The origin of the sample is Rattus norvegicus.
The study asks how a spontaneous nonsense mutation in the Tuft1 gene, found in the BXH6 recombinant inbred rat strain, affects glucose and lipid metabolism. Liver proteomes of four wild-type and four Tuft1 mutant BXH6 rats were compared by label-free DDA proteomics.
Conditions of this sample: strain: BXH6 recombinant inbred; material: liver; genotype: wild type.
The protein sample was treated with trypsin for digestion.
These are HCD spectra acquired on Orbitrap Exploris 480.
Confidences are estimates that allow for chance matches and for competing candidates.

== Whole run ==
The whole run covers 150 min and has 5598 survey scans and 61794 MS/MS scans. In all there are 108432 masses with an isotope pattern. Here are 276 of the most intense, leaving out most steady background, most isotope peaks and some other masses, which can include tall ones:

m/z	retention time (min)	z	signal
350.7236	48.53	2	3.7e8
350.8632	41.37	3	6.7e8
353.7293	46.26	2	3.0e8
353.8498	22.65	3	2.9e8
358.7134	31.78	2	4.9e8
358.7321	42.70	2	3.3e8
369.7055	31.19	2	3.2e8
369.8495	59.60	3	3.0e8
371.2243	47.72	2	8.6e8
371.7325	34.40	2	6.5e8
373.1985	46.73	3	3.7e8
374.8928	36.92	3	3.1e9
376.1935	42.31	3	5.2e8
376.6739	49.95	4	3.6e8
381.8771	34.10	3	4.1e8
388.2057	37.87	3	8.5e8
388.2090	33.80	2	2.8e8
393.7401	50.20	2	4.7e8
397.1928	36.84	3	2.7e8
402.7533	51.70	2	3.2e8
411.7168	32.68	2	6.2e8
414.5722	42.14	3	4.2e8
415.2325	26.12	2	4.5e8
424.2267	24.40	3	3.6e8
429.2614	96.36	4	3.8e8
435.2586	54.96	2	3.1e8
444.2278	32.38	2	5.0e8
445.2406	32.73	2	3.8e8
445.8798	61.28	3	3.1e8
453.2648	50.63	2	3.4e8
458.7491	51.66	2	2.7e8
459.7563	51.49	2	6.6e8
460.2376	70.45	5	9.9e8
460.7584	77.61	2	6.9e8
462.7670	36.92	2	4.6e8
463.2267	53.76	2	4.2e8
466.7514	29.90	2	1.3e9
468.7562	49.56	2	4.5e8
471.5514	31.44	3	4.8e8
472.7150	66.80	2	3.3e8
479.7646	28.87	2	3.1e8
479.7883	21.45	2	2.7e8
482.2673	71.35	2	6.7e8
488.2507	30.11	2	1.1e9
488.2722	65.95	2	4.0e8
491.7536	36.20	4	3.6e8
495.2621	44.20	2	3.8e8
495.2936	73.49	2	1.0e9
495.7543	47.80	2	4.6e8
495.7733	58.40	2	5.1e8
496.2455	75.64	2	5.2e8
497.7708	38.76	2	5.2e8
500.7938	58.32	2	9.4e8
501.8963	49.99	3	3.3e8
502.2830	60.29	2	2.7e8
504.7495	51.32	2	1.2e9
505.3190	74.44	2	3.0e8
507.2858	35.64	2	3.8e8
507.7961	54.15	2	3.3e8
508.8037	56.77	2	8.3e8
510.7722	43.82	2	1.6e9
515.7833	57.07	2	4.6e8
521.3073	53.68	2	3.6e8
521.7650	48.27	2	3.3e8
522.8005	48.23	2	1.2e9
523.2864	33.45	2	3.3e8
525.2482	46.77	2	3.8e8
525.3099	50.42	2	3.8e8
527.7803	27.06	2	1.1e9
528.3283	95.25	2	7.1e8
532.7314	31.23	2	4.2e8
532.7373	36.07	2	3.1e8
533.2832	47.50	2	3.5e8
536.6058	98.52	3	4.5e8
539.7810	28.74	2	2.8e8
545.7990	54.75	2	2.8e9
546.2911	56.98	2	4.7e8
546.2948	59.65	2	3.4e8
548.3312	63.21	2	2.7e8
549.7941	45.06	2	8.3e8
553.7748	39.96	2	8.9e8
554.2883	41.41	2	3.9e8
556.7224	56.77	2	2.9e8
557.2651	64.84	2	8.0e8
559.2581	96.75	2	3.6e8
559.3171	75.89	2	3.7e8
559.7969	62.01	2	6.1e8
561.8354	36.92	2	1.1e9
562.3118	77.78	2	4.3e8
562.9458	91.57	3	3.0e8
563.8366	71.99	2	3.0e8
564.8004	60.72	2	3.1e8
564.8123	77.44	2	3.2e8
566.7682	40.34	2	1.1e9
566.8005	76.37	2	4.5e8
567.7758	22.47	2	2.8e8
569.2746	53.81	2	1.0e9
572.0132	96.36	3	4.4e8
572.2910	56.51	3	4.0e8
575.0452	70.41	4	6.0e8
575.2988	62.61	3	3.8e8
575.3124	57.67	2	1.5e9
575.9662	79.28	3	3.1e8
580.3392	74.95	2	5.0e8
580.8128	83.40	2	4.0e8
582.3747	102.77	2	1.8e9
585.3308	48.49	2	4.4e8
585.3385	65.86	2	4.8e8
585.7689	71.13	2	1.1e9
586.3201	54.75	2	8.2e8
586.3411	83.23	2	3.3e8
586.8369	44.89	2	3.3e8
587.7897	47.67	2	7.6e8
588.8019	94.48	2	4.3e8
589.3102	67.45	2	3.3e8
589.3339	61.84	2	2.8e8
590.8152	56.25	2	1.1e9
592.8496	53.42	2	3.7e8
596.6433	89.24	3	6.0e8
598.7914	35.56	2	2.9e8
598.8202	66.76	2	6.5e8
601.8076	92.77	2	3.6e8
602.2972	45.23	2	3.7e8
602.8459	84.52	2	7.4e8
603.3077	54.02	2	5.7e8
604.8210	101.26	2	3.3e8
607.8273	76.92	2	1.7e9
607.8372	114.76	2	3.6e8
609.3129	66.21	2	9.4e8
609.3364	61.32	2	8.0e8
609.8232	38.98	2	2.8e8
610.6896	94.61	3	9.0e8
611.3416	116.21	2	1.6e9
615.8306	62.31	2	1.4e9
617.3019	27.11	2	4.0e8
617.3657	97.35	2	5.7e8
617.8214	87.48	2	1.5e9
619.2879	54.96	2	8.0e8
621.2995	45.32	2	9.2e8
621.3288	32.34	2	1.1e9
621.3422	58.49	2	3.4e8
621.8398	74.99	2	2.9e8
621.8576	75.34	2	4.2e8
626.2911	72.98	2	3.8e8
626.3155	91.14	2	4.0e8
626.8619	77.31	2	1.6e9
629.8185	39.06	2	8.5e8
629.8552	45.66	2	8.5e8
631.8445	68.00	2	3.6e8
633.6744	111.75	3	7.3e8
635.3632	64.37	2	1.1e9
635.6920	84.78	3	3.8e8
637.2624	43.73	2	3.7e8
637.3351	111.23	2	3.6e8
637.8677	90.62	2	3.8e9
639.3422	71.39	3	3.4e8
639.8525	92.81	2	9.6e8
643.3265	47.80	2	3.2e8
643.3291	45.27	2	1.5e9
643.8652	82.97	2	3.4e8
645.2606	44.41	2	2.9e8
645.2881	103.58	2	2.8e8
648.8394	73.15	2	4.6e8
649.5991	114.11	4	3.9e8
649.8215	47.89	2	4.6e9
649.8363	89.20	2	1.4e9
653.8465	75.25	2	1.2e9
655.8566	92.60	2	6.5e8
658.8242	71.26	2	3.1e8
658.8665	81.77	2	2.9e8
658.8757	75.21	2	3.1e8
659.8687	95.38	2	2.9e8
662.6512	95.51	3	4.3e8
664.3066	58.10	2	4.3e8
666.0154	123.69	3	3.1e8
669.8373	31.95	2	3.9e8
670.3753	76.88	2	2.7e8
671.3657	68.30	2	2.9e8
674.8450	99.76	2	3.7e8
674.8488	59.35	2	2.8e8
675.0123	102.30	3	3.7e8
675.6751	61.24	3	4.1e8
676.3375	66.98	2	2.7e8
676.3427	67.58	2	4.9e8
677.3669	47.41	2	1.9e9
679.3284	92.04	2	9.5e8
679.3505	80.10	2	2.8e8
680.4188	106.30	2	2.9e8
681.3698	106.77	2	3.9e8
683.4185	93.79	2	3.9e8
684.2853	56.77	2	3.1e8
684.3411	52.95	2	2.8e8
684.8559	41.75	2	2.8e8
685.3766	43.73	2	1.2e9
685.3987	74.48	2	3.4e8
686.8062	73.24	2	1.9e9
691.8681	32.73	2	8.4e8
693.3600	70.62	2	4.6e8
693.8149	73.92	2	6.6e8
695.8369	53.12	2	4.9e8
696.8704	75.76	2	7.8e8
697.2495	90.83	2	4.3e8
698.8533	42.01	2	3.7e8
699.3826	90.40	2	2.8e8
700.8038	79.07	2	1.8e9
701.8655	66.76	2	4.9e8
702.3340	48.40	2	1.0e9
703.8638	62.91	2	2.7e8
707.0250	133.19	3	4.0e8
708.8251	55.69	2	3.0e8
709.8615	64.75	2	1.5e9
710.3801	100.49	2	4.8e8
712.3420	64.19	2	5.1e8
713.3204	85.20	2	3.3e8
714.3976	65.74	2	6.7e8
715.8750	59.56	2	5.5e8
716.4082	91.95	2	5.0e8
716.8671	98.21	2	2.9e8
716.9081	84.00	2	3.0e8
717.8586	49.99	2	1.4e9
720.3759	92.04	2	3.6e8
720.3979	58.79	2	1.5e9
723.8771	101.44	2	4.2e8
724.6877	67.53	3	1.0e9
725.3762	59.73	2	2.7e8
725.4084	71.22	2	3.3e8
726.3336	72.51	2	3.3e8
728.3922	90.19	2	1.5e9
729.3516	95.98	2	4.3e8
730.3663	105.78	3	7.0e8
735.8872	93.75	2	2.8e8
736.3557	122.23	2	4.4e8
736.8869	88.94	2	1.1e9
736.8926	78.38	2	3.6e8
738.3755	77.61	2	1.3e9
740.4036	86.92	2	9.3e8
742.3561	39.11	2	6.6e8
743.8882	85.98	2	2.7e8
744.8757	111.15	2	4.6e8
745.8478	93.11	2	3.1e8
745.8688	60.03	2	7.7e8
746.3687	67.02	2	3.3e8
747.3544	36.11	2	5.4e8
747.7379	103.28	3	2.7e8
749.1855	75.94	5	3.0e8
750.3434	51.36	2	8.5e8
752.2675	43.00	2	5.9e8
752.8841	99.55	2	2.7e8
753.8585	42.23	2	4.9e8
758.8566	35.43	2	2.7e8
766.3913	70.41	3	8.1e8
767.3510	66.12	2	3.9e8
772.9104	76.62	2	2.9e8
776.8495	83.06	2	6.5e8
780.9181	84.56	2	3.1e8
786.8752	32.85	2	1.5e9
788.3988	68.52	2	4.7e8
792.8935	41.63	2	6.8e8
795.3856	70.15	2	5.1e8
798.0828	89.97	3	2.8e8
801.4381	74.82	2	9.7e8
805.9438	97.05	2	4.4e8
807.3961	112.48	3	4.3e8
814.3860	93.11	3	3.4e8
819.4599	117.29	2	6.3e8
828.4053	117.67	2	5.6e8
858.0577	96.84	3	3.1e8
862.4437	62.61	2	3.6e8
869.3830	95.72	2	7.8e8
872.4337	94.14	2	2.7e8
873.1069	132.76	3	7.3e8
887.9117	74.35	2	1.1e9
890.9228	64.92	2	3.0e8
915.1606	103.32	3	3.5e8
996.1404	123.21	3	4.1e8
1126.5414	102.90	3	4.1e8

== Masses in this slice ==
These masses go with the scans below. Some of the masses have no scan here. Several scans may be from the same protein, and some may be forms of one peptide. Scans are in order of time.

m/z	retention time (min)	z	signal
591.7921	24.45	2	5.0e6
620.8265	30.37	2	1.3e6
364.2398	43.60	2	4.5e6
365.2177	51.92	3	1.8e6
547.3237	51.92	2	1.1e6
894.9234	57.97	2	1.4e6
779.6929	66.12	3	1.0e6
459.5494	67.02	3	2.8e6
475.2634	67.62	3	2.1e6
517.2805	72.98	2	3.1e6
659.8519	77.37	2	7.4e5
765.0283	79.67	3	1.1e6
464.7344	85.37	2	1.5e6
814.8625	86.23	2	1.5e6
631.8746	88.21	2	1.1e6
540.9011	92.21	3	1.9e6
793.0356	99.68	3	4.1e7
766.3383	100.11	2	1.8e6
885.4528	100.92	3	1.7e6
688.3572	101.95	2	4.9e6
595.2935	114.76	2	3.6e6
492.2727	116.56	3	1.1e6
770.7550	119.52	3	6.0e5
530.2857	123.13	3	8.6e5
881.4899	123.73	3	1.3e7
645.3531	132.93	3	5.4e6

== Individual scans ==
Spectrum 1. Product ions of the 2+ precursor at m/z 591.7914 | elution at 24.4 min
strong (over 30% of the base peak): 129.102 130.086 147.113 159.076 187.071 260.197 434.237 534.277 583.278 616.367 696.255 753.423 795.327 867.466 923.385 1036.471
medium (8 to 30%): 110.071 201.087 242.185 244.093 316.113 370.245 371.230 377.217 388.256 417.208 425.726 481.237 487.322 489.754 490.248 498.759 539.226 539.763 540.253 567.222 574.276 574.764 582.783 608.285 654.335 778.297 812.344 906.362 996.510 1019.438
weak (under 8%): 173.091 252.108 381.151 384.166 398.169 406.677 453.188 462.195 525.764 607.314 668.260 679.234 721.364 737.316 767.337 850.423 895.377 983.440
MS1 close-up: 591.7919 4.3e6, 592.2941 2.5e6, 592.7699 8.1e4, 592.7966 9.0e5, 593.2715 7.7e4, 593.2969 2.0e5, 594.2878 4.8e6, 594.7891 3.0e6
ID: DAENHEVQLK (99%)
Fragment annotation: 110.07 immonium H; 129.10 y1-H2O; 130.09 y1-NH3; 147.11 y1; 159.08 a2; 173.09 internal AE-CO; 187.07 b2; 201.09 internal AE; 242.19 y2-H2O; 244.09 internal EN; 252.11 internal NH; 260.20 y2; 316.11 b3; 370.25 y3-H2O; 371.23 y3-NH3; 377.22 y6++; 381.15 internal ENH; 388.26 y3; 398.17 b7++; 425.73 y7-NH3++; 434.24 y7++; 453.19 b8-H2O++; 462.20 b8++; 487.32 y4; 489.75 y8-H2O++; 490.25 y8-NH3++; 498.76 y8++; 525.76 y9-NH3++; 534.28 y9++; 567.22 b5; 582.78 parent-H2O++; 583.28 parent-NH3++; 616.37 y5; 668.26 a6; 679.23 b6-NH3; 696.26 b6; 753.42 y6; 767.34 a7; 778.30 b7-NH3; 795.33 b7; 867.47 y7; 906.36 b8-NH3; 923.39 b8; 996.51 y8; 1019.44 b9-NH3; 1036.47 b9

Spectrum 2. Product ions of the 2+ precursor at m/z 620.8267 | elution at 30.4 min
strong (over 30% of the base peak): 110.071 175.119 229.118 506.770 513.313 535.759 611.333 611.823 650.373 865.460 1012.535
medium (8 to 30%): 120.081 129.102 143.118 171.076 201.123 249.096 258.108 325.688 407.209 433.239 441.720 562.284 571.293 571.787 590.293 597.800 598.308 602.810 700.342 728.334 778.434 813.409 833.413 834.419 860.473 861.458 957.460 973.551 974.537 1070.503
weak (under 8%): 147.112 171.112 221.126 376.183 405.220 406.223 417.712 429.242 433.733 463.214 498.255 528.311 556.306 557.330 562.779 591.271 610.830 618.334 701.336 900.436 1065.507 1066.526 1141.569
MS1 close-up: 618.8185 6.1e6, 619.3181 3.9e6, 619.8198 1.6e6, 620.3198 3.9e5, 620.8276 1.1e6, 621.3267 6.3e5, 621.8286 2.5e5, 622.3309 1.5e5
ID: VEFSQHPAAVR (99%)
Fragment annotation: 110.07 immonium H; 120.08 immonium F; 143.12 internal AV-CO; 171.11 internal AV; 175.12 y1; 201.12 a2; 229.12 b2; 325.69 y6++; 376.18 b3; 433.24 y8++; 463.21 b4; 498.26 y9-NH3++; 506.77 y9++; 513.31 y5; 562.28 y10-H2O++; 562.78 y10-NH3++; 571.29 y10++; 591.27 b5; 611.82 parent-H2O++; 650.37 y6; 700.34 a6; 728.33 b6; 778.43 y7; 865.46 y8; 1012.54 y9; 1066.53 b10; 1141.57 y10

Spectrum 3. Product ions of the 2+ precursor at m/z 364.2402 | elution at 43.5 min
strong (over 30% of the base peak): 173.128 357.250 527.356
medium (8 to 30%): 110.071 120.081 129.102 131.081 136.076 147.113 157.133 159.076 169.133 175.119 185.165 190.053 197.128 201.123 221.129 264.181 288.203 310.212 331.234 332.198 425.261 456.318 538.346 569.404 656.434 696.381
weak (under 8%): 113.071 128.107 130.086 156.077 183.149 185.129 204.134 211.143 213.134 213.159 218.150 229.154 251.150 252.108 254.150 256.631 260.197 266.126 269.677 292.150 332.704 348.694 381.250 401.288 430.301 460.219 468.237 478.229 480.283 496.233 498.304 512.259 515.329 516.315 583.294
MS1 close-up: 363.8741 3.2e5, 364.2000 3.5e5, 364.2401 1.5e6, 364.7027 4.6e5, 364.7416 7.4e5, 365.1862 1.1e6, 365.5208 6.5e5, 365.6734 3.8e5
ID: ASIVPLK (99%)
Fragment annotation: 129.10 y1-H2O; 130.09 y1-NH3; 131.08 a2; 147.11 y1; 159.08 b2; 254.15 b3-H2O; 260.20 y2; 310.21 internal IVP; 357.25 y3; 456.32 y4; 569.40 y5; 656.43 y6

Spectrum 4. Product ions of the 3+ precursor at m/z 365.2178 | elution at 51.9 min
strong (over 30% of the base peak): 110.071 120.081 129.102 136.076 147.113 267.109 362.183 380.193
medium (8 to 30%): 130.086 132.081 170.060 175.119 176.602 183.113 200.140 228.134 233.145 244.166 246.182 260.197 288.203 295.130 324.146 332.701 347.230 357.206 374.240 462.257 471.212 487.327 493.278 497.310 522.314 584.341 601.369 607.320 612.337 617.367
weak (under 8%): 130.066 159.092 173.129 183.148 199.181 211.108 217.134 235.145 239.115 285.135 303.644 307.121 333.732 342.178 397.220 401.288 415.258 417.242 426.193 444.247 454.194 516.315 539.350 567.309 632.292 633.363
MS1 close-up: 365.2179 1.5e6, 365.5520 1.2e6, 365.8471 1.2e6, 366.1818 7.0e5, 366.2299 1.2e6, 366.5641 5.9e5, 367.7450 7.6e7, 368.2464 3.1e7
ID: HEIININLK (99%)
Fragment annotation: 110.07 immonium H; 129.10 y1-H2O; 130.09 y1-NH3; 147.11 y1; 200.14 internal IN-CO; 228.13 internal IN; 239.12 a2; 244.17 y4++; 260.20 y2; 267.11 b2; 342.18 internal NIN; 362.18 b3-H2O; 374.24 y3; 380.19 b3; 487.33 y4; 493.28 b4; 584.34 y5-NH3; 601.37 y5; 607.32 b5

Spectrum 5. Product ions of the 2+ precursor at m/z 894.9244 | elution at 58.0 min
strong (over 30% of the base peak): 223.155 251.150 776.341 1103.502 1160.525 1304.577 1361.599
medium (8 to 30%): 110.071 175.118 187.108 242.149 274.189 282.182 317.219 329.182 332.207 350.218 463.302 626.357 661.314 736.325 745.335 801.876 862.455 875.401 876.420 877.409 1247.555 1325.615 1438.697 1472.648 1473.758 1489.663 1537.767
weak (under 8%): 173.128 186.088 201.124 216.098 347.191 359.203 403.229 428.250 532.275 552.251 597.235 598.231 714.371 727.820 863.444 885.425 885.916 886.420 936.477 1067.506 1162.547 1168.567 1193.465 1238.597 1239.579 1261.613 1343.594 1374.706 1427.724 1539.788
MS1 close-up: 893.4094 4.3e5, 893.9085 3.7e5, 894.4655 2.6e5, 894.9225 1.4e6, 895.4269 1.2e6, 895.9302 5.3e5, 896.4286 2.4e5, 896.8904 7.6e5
ID: VSIQGGSGPMVDEEEVR (99%)
Fragment annotation: 173.13 internal SI-CO; 175.12 y1; 186.09 internal QG; 187.11 b2; 201.12 internal SI; 242.15 internal IQ; 274.19 y2; 282.18 b3-H2O; 329.18 internal SIQ; 403.23 y3; 428.25 b4; 532.28 y4; 552.25 y9++; 661.31 y5; 736.33 y14-H2O++; 745.34 y14++; 776.34 y6; 801.88 y15++; 875.40 y7; 885.92 parent-H2O++; 886.42 parent-NH3++; 1103.50 y9; 1160.53 y10; 1247.56 y11; 1304.58 y12; 1343.59 y13-H2O; 1361.60 y13; 1489.66 y14

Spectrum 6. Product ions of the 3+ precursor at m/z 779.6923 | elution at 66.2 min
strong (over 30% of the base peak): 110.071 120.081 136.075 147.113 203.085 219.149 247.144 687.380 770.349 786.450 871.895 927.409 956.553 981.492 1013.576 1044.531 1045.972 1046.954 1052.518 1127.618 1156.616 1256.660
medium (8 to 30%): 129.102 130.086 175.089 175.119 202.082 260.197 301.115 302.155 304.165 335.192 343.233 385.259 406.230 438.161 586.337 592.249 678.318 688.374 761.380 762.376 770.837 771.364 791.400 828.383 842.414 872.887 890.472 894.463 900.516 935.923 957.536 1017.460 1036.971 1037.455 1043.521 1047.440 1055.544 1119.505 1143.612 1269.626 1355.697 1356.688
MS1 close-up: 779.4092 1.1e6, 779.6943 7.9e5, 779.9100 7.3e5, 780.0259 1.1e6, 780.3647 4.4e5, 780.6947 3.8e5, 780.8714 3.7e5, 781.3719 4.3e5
ID: VFGYQSMDEDHQMLHIASTK (90%)
Fragment annotation: 110.07 immonium H; 120.08 immonium F; 129.10 y1-H2O; 130.09 y1-NH3; 136.08 immonium Y; 147.11 y1; 219.15 a2; 247.14 b2; 304.17 b3; 335.19 y3; 406.23 y4; 828.38 y14++; 871.90 y15++; 927.41 y16-NH3++; 935.92 y16++; 1017.46 y17++; 1036.97 y18-H2O++; 1037.46 y18-NH3++; 1045.97 y18++; 1119.51 y19++

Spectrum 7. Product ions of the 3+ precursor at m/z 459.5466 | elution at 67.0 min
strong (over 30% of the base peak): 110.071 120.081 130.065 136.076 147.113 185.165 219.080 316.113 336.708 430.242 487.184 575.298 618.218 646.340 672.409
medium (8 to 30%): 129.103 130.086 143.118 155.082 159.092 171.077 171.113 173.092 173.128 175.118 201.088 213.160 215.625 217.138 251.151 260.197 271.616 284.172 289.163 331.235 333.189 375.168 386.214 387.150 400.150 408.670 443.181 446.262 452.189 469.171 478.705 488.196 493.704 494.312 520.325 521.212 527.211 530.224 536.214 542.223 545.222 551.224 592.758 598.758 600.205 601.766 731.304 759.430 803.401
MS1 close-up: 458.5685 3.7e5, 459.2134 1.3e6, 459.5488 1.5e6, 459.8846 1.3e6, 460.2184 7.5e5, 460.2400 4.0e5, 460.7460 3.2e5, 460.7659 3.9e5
ID: LHC[Methylthio]SMLAEDAIK (90%)
Fragment annotation: 110.07 immonium H; 129.10 y1-H2O; 130.09 y1-NH3; 147.11 y1; 251.15 b2; 260.20 y2; 316.11 internal AED; 331.24 y3; 387.15 internal AEDA; 400.15 b3; 446.26 y4; 469.17 b4-H2O; 487.18 b4; 575.30 y5; 600.21 b5-H2O; 618.22 b5; 646.34 y6; 731.30 b6; 759.43 y7

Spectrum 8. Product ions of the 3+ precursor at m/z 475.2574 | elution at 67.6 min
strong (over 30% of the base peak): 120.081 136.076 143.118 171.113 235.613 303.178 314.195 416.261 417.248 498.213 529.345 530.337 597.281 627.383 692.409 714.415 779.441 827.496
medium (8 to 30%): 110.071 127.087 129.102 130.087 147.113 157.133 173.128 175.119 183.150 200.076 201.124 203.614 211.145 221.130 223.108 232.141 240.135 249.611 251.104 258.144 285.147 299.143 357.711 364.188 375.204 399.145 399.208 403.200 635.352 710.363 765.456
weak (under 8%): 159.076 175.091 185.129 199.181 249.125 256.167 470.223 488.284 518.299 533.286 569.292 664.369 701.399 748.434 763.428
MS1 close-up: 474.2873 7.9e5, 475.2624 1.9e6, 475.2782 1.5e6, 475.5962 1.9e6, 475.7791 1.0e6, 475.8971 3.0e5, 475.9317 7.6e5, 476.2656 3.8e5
ID: HNM[Oxidation]VVISPILER (90%)
Fragment annotation: 110.07 immonium H; 173.13 internal IS-CO; 175.12 y1; 183.15 internal PI-CO; 200.08 b3++; 201.12 internal IS; 211.15 internal PI; 249.61 b4++; 299.14 b5++; 314.20 y5++; 357.71 y6++; 399.15 b3; 399.21 b7++; 417.25 y3; 498.21 b4; 533.29 b5-CH4SO; 597.28 b5; 627.38 y5; 635.35 y11-NH3++; 710.36 b6; 714.42 y6; 827.50 y7
Further peaks fit a co-eluting peptide: GLSYLLAGR, 2+, precursor 475.28. Ions: 171.11 b2; 232.14 y2; 258.14 b3; 303.18 y3; 416.26 y4; 529.35 y5; 692.41 y6; 779.44 y7

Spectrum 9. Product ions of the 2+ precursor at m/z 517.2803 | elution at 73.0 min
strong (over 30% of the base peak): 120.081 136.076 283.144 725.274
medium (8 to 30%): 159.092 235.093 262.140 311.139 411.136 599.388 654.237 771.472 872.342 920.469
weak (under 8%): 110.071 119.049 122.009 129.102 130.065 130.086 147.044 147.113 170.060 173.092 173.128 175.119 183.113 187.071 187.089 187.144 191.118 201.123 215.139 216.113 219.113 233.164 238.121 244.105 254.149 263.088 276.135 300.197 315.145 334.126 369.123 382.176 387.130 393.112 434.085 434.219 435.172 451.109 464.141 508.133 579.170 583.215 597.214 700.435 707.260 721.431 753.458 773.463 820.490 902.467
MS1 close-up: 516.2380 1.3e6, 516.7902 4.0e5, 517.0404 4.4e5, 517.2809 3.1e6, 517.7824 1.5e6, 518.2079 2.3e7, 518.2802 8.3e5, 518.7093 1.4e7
ID: LC[Methylthio]ATPTLLR (99%)
Fragment annotation: 175.12 y1; 235.09 a2; 263.09 b2; 300.20 y5++; 334.13 b3; 435.17 b4; 599.39 y5; 700.44 y6; 753.46 y7-H2O; 771.47 y7; 902.47 y8-H2O; 920.47 y8
Further peaks fit a co-eluting peptide: YFAGWC[Methylthio]DK, 2+, precursor 518.21. Ions: 147.11 y1; 262.14 y2; 311.14 b2; 382.18 b3; 411.14 y3; 597.21 y4; 654.24 y5; 725.27 y6; 872.34 y7

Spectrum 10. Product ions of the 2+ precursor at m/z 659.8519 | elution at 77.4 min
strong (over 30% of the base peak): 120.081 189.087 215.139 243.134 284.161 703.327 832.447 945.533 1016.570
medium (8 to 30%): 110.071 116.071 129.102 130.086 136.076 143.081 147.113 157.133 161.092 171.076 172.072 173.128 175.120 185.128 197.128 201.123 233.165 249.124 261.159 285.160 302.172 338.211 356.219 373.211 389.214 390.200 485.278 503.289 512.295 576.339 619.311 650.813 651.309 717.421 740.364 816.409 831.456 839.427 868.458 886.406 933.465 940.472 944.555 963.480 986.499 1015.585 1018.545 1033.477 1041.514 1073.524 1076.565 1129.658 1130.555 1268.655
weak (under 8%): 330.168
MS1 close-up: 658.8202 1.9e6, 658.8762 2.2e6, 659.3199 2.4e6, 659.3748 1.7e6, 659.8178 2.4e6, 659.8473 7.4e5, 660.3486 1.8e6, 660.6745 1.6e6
ID: EILFIPSENEK (99%)
Fragment annotation: 120.08 immonium F; 129.10 y1-H2O; 130.09 y1-NH3; 147.11 y1; 215.14 a2; 243.13 b2; 338.21 b3-H2O; 356.22 b3; 390.20 y3; 485.28 b4-H2O; 503.29 b4; 703.33 y6; 816.41 y7; 963.48 y8; 1076.57 y9
Further peaks fit a co-eluting peptide: TSIAIDTIINQK, 2+, precursor 658.88. Ions: 189.09 b2; 302.17 b3; 373.21 b4; 389.21 y3; 831.46 y7; 1015.59 y9

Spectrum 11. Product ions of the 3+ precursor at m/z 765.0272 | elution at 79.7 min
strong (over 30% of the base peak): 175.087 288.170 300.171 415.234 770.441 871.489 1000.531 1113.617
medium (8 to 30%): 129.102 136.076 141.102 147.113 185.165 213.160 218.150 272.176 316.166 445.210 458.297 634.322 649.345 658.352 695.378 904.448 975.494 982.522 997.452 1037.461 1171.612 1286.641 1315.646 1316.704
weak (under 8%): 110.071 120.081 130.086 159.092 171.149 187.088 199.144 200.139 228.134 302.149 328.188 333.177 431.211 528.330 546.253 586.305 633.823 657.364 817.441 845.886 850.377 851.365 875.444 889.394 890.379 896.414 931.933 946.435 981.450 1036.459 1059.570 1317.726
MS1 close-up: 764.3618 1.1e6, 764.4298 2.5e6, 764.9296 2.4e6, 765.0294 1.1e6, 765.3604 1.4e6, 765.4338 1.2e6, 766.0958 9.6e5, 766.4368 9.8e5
ID: LWMATM[Oxidation]QEDPVASSHFIDAK (99%)
Fragment annotation: 110.07 immonium H; 120.08 immonium F; 129.10 y1-H2O; 130.09 y1-NH3; 147.11 y1; 159.09 immonium W; 200.14 y2-H2O; 218.15 y2; 272.18 a2; 300.17 b2; 333.18 y3; 431.21 b3; 586.31 y11++; 845.89 y15++; 896.41 y16++; 904.45 y8; 931.93 y17++; 975.49 y9; 997.45 y18++; 1171.61 y11; 1286.64 y12

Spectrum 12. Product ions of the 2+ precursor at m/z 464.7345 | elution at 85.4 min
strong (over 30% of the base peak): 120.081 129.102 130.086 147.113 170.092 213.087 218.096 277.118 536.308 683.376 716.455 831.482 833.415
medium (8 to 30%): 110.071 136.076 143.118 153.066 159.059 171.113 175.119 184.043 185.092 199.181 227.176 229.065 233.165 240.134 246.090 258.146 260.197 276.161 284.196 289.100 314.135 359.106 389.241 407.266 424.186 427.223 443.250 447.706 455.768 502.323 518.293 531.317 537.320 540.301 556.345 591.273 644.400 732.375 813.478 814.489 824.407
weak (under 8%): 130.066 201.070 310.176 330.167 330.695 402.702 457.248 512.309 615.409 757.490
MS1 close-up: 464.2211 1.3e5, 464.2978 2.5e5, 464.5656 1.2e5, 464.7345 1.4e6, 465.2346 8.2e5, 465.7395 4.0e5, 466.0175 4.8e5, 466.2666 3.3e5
ID: NMFEFLK (99%)
Fragment annotation: 120.08 immonium F; 129.10 y1-H2O; 130.09 y1-NH3; 147.11 y1; 218.10 a2; 229.07 b2-NH3; 246.09 b2; 260.20 y2; 407.27 y3; 424.19 internal FEF; 518.29 y4-H2O; 536.31 y4; 683.38 y5

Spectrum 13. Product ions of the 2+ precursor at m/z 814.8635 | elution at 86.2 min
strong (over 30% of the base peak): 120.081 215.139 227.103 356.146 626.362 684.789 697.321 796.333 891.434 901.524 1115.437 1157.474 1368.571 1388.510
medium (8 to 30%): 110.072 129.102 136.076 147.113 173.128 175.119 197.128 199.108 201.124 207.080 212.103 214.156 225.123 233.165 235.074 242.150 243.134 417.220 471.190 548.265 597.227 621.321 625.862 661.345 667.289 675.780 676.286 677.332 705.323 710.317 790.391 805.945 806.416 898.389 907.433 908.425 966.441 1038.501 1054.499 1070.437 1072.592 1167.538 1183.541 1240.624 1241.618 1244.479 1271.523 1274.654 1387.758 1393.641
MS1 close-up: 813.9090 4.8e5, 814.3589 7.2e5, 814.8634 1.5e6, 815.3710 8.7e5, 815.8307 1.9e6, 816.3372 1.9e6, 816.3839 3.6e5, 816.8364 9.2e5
ID: FLPNSGDSTLAMC[Methylthio]AR (98%)
Fragment annotation: 120.08 immonium F; 175.12 y1; 233.17 a2; 597.23 y5; 675.78 y13-H2O++; 676.29 y13-NH3++; 684.79 y13++; 710.32 y6; 898.39 y8; 1070.44 y10; 1157.47 y11; 1271.52 y12; 1368.57 y13
Further peaks fit a co-eluting peptide: M[Oxidation]SPEEFTEIMNQR, 2+, precursor 814.36. Ions: 235.07 b2; 417.22 y3; 548.27 y4; 661.35 y5; 790.39 y6; 891.43 y7; 1038.50 y8; 1167.54 y9; 1393.64 y11

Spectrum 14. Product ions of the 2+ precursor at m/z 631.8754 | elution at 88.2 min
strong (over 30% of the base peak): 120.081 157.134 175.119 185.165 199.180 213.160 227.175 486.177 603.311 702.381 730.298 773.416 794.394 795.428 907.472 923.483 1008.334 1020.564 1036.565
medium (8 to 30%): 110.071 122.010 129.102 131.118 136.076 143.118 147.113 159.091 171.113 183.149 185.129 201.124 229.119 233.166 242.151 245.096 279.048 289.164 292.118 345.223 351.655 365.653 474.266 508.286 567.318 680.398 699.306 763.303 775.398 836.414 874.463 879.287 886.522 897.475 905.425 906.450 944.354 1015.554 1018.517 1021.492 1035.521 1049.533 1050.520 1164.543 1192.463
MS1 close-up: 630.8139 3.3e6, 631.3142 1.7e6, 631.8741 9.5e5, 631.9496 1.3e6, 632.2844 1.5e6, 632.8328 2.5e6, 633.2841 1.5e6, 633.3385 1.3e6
ID: LLLQDLGYTVK (99%)
Fragment annotation: 129.10 y1-H2O; 136.08 immonium Y; 147.11 y1; 199.18 a2; 227.18 b2; 567.32 y5; 680.40 y6; 795.43 y7; 906.45 y8-NH3; 923.48 y8; 1036.57 y9

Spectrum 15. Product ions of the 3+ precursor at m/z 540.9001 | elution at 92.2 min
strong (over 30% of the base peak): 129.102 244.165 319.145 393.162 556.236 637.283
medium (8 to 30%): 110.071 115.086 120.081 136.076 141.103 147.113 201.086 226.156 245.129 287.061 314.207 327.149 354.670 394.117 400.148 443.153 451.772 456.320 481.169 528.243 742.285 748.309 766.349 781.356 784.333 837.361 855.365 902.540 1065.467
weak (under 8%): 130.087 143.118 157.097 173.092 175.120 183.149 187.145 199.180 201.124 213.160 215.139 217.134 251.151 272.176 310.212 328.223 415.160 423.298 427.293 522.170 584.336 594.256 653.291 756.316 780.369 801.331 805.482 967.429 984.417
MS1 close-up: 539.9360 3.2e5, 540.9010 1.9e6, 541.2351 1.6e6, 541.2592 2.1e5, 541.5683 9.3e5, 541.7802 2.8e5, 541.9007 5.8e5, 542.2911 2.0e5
ID: GVC[Methylthio]HIPMAEPFC[Methylthio]PK (99%)
Fragment annotation: 110.07 immonium H; 120.08 immonium F; 129.10 a2; 130.09 y1-NH3; 147.11 y1; 157.10 b2; 173.09 internal AE-CO; 201.09 internal AE; 217.13 internal PF-CO; 226.16 y2-H2O; 244.17 y2; 245.13 internal PF; 251.15 internal HI; 287.06 internal C[Methylthio]H; 319.15 y5++; 327.15 b6++; 393.16 y3; 400.15 internal C[Methylthio]HI; 415.16 a4; 443.15 b4; 528.24 a5; 556.24 b5; 637.28 y5; 653.29 b6; 748.31 y6-H2O; 784.33 b7; 837.36 y7; 855.37 b8; 984.42 b9; 1065.47 y9

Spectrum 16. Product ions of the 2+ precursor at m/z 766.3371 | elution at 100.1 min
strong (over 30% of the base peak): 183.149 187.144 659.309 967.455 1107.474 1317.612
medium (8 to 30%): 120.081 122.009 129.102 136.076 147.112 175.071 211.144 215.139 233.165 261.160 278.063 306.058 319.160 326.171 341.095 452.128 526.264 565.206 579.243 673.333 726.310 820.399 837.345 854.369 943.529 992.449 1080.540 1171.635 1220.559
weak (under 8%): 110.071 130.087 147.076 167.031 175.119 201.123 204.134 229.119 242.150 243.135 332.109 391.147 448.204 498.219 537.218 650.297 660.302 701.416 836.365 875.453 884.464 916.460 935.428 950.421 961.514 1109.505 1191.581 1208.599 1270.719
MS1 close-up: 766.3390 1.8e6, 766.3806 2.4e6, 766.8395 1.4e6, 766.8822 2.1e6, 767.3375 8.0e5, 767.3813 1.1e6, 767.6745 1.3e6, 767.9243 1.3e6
ID: SSC[Methylthio]QIIQFMEGDK (99%)
Fragment annotation: 120.08 immonium F; 129.10 y1-H2O; 130.09 y1-NH3; 147.08 a2; 147.11 y1; 175.07 b2; 306.06 b3-H2O; 319.16 y3; 391.15 internal C[Methylthio]QI; 448.20 y4; 452.13 b4; 537.22 a5; 565.21 b5; 579.24 y5; 726.31 y6; 836.37 y7-H2O; 837.35 y7-NH3; 854.37 y7; 950.42 y8-NH3; 967.46 y8; 1080.54 y9; 1191.58 y10-NH3; 1208.60 y10

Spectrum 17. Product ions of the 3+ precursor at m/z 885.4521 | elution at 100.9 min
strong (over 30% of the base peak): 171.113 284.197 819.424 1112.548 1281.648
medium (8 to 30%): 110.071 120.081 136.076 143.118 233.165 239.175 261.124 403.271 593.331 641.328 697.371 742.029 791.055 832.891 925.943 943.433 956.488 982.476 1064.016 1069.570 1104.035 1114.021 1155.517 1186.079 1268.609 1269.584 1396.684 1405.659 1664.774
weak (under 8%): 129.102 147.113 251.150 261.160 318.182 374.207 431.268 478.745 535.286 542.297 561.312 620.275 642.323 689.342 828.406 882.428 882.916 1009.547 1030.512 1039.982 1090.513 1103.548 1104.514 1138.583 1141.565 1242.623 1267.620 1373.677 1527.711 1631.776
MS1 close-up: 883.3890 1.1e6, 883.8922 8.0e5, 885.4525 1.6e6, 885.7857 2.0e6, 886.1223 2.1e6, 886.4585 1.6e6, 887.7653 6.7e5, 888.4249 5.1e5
ID: VALFPYLSVHMDPDIHPEPTTFK (99%)
Fragment annotation: 110.07 immonium H; 120.08 immonium F; 129.10 y1-H2O; 136.08 immonium Y; 143.12 a2; 147.11 y1; 171.11 b2; 233.17 internal LF-CO; 251.15 internal IH; 261.12 internal PY; 261.16 internal LF; 284.20 b3; 374.21 internal PYL; 403.27 a4; 431.27 b4; 478.75 y8++; 535.29 y9++; 593.33 y5; 641.33 y11++; 697.37 internal PYLSVH; 791.06 y20+++; 819.42 y7; 832.89 y14++; 882.43 y15++; 925.94 y16++; 956.49 y8; 982.48 y17++; 1064.02 y18++; 1069.57 y9; 1103.55 y19-H2O++; 1104.04 y19-NH3++; 1112.55 y19++; 1186.08 y20++; 1242.62 y21++; 1281.65 y11; 1396.68 y12; 1527.71 y13; 1664.77 y14

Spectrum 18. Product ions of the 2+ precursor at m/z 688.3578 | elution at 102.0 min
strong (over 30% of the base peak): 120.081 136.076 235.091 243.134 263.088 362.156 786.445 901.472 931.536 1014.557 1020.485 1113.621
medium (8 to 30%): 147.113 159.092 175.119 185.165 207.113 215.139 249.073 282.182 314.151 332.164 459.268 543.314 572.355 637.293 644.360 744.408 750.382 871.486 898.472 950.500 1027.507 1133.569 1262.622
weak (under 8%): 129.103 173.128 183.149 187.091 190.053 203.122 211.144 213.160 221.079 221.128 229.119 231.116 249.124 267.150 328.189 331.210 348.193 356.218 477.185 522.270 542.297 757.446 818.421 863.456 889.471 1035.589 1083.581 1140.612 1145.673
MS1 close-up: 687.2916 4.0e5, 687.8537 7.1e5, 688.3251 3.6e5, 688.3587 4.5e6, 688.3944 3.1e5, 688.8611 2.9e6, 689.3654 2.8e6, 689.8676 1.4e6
ID: IC[Methylthio]VLDVDLQGVR (99%)
Fragment annotation: 175.12 y1; 185.17 internal VL-CO; 213.16 internal VL; 221.08 internal C[Methylthio]V-CO; 229.12 internal LD; 235.09 a2; 249.07 internal C[Methylthio]V; 263.09 b2; 328.19 internal VLD; 331.21 y3; 362.16 b3; 459.27 y4; 477.19 internal C[Methylthio]VLD; 572.36 y5; 786.45 y7; 901.47 y8; 1014.56 y9; 1113.62 y10; 1262.62 y11
Further peaks fit a co-eluting peptide: MVTIPAGSILAFR, 2+, precursor 688.40. Ions: 231.12 b2; 332.16 b3; 542.30 b5; 931.54 y9; 1145.67 y11

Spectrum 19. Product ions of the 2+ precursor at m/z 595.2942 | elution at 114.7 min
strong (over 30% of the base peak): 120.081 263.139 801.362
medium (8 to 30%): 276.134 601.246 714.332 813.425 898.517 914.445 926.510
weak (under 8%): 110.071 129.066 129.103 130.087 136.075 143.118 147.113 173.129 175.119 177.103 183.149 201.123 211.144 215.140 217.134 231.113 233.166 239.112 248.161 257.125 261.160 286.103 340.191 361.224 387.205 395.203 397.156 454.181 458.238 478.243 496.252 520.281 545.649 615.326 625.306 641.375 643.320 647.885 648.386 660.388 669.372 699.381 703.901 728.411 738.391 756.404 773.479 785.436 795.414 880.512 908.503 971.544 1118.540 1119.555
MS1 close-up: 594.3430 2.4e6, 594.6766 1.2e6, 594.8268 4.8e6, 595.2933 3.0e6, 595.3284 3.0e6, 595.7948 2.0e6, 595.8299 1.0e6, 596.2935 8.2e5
ID: AGFLSLFGC[Methylthio]TK (99%)
Fragment annotation: 120.08 immonium F; 129.07 b2; 129.10 y1-H2O; 130.09 y1-NH3; 147.11 y1; 248.16 y2; 276.13 b3; 397.16 y3; 454.18 y4; 458.24 b5-H2O; 601.25 y5; 714.33 y6; 801.36 y7; 914.45 y8; 1118.54 y10

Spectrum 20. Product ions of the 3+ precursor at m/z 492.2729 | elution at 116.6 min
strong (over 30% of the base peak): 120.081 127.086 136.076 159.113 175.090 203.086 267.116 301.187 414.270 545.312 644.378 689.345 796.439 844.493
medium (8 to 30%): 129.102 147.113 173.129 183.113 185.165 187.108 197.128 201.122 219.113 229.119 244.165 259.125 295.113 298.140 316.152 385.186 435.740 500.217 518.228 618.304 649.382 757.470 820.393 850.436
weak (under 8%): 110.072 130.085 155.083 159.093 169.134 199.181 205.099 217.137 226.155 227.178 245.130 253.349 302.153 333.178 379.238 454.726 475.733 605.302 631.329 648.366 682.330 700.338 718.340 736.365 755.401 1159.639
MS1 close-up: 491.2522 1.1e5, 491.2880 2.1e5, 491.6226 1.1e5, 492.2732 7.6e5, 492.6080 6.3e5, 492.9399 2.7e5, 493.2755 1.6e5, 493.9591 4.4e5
ID: AMLDSLSLVMLGPK (99%)
Fragment annotation: 127.09 internal GP-CO; 129.10 y1-H2O; 130.09 y1-NH3; 147.11 y1; 155.08 internal GP; 173.13 internal SL-CO; 175.09 a2; 183.11 internal SL-H2O; 201.12 internal SL; 203.09 b2; 217.14 internal ML-CO; 226.16 y2-H2O; 229.12 internal LD; 244.17 y2; 245.13 internal ML; 298.14 internal LDS-H2O; 301.19 y3; 302.15 internal MLG; 316.15 internal LDS; 379.24 y7++; 414.27 y4; 500.22 b5-H2O; 518.23 b5; 545.31 y5; 644.38 y6; 700.34 b7-H2O; 718.34 b7; 757.47 y7; 844.49 y8; 1159.64 y11

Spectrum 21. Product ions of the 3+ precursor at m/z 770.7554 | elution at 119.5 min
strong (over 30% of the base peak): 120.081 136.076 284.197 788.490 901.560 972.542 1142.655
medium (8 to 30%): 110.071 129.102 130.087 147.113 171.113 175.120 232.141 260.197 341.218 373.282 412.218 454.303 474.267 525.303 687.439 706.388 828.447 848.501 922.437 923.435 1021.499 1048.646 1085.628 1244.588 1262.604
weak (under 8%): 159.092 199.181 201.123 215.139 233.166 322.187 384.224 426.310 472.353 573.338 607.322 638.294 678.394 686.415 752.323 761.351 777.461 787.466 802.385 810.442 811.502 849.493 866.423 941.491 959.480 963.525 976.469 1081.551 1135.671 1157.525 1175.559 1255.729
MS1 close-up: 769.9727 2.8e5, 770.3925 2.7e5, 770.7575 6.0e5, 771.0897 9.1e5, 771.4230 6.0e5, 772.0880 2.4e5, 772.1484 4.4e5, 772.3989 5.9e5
ID: GPTGVITTTMTDSFLTSQVLLK (90%)
Fragment annotation: 120.08 immonium F; 129.10 y1-H2O; 130.09 y1-NH3; 147.11 y1; 215.14 internal IT; 260.20 y2; 341.22 internal QVL; 373.28 y3; 384.22 a5; 412.22 b5; 454.30 internal QVLL; 472.35 y4; 525.30 b6; 687.44 y6; 788.49 y7; 810.44 b9-H2O; 828.45 b9; 901.56 y8; 959.48 b10; 1048.65 y9; 1135.67 y10; 1175.56 b12; 1244.59 b13-H2O; 1262.60 b13

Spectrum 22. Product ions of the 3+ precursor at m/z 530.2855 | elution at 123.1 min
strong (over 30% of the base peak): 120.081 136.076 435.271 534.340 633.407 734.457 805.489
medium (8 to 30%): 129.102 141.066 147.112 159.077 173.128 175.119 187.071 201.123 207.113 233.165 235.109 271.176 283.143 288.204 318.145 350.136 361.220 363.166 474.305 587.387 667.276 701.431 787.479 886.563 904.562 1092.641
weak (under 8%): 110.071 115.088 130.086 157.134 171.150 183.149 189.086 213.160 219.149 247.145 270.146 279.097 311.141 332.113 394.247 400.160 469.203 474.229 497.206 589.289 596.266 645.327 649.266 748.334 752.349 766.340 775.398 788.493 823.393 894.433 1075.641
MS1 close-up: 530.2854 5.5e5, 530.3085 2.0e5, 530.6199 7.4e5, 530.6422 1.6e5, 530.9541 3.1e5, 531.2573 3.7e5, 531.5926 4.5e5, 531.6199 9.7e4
ID: ADYFSTVATVVFLR (99%)
Fragment annotation: 120.08 immonium F; 136.08 immonium Y; 159.08 a2; 173.13 internal TV-CO; 175.12 y1; 187.07 b2; 189.09 internal ST; 201.12 internal TV; 207.11 internal FS-CO; 219.15 internal VF-CO; 235.11 internal FS; 247.15 internal VF; 271.18 y2-NH3; 279.10 internal DY; 283.14 internal YF-CO; 288.20 y2; 311.14 internal YF; 350.14 b3; 394.25 y7-H2O++; 435.27 y3; 497.21 b4; 534.34 y4; 633.41 y5; 667.28 b6-H2O; 734.46 y6; 766.34 b7-H2O; 787.48 y7-H2O; 805.49 y7; 904.56 y8; 1092.64 y10

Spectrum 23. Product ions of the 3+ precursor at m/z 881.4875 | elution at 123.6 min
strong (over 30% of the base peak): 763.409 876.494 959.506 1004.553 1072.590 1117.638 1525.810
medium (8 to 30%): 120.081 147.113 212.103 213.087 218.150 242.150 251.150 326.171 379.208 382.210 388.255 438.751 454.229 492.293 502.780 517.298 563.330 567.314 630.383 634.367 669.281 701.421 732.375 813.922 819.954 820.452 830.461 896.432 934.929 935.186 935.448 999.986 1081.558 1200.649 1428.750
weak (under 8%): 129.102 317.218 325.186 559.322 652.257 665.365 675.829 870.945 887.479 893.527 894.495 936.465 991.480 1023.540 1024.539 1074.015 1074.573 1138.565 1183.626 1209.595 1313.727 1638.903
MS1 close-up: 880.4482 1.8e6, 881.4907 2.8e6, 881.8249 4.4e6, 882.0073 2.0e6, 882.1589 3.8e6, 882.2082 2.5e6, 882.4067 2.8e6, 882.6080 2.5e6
ID: LHQLAAELQLPDLQLEEALEAVAK (99%)
Fragment annotation: 129.10 y1-H2O; 147.11 y1; 213.09 internal PD; 218.15 y2; 242.15 internal QL; 251.15 b2; 317.22 y3; 326.17 internal LPD; 379.21 b3; 382.21 b7++; 388.26 y4; 438.75 b8++; 454.23 internal QLPD; 492.29 b4; 502.78 b9++; 517.30 y5; 559.32 b10++; 563.33 b5; 567.31 internal PDLQL; 630.38 y6; 634.37 b6; 665.37 b12++; 701.42 y7; 763.41 b7; 819.95 y15++; 820.45 y15++ 13C; 830.46 y8; 876.49 b8; 959.51 y9; 1004.55 b9; 1072.59 y10; 1117.64 b10; 1183.63 y11-NH3; 1200.65 y11; 1313.73 y12; 1428.75 y13; 1525.81 y14; 1638.90 y15

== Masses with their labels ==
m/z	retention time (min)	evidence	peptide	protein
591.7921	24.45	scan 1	DAENHEVQLK	Nudc
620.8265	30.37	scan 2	VEFSQHPAAVR	Ngly1
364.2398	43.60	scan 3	ASIVPLK	Atp5mf
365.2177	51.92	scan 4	HEIININLK	Gsto1 (or a close relative)
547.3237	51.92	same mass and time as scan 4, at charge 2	HEIININLK	Gsto1 (or a close relative)
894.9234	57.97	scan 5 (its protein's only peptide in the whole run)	VSIQGGSGPMVDEEEVR	diacylglycerol O-acyltransferase (A6HSA4) (rests on one peptide)
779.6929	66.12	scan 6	VFGYQSMDEDHQMLHIASTK	Cyp8b1
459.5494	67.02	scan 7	LHC[Methylthio]SMLAEDAIK	Iscu
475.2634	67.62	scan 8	HNM[Oxidation]VVISPILER	Upb1
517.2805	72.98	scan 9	LC[Methylthio]ATPTLLR	Cyp8b1
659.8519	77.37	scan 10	EILFIPSENEK	Ngly1
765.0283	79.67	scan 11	LWMATM[Oxidation]QEDPVASSHFIDAK	Gsto1
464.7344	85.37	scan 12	NMFEFLK	Cyp8b1
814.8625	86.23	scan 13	FLPNSGDSTLAMC[Methylthio]AR	Dcaf8
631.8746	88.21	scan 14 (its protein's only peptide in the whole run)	LLLQDLGYTVK	Casp1 (rests on one peptide)
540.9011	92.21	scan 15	GVC[Methylthio]HIPMAEPFC[Methylthio]PK	Mtap
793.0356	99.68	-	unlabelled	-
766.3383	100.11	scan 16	SSC[Methylthio]QIIQFMEGDK	Dcaf8
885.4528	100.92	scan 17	VALFPYLSVHMDPDIHPEPTTFK	Cyp8b1
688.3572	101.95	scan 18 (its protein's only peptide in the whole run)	IC[Methylthio]VLDVDLQGVR	Guk1 (rests on one peptide)
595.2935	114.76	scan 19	AGFLSLFGC[Methylthio]TK	Cyp8b1
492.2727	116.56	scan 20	AMLDSLSLVMLGPK	Cyp8b1
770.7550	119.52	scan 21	GPTGVITTTMTDSFLTSQVLLK	Fdxr
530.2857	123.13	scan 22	ADYFSTVATVVFLR	Rpa1
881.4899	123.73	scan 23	LHQLAAELQLPDLQLEEALEAVAK	Glyctk
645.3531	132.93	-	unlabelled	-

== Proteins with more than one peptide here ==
- Scans 2 and 10: 2 peptides of Peptide-N(4)-(N-acetyl-beta-glucosaminyl)asparagine amidase (Ngly1, Q5XI55). These scans cover residues 120-130 and 475-485 of its 651 residues.
- Scans 4 and 11: 2 peptides of Glutathione S-transferase omega-1 (Gsto1, Q9Z339). These scans cover residues 49-57 and 201-220 of its 241 residues. 1 of the peptides could also come from a close relative.
- Scans 6, 9, 12, 17, 19 and 20: 6 peptides of Cytochrome P450 family 8 subfamily B member 1 (Cyp8b1, G3V8J2). These scans cover residues 50-56, 108-127, 140-153, 178-188, 348-356 and 380-402 of its 551 residues.
- Scans 13 and 16: 2 peptides of DDB1- and CUL4-associated factor 8 (Dcaf8, Q5U2M6). These scans cover residues 238-252 and 459-471 of its 591 residues.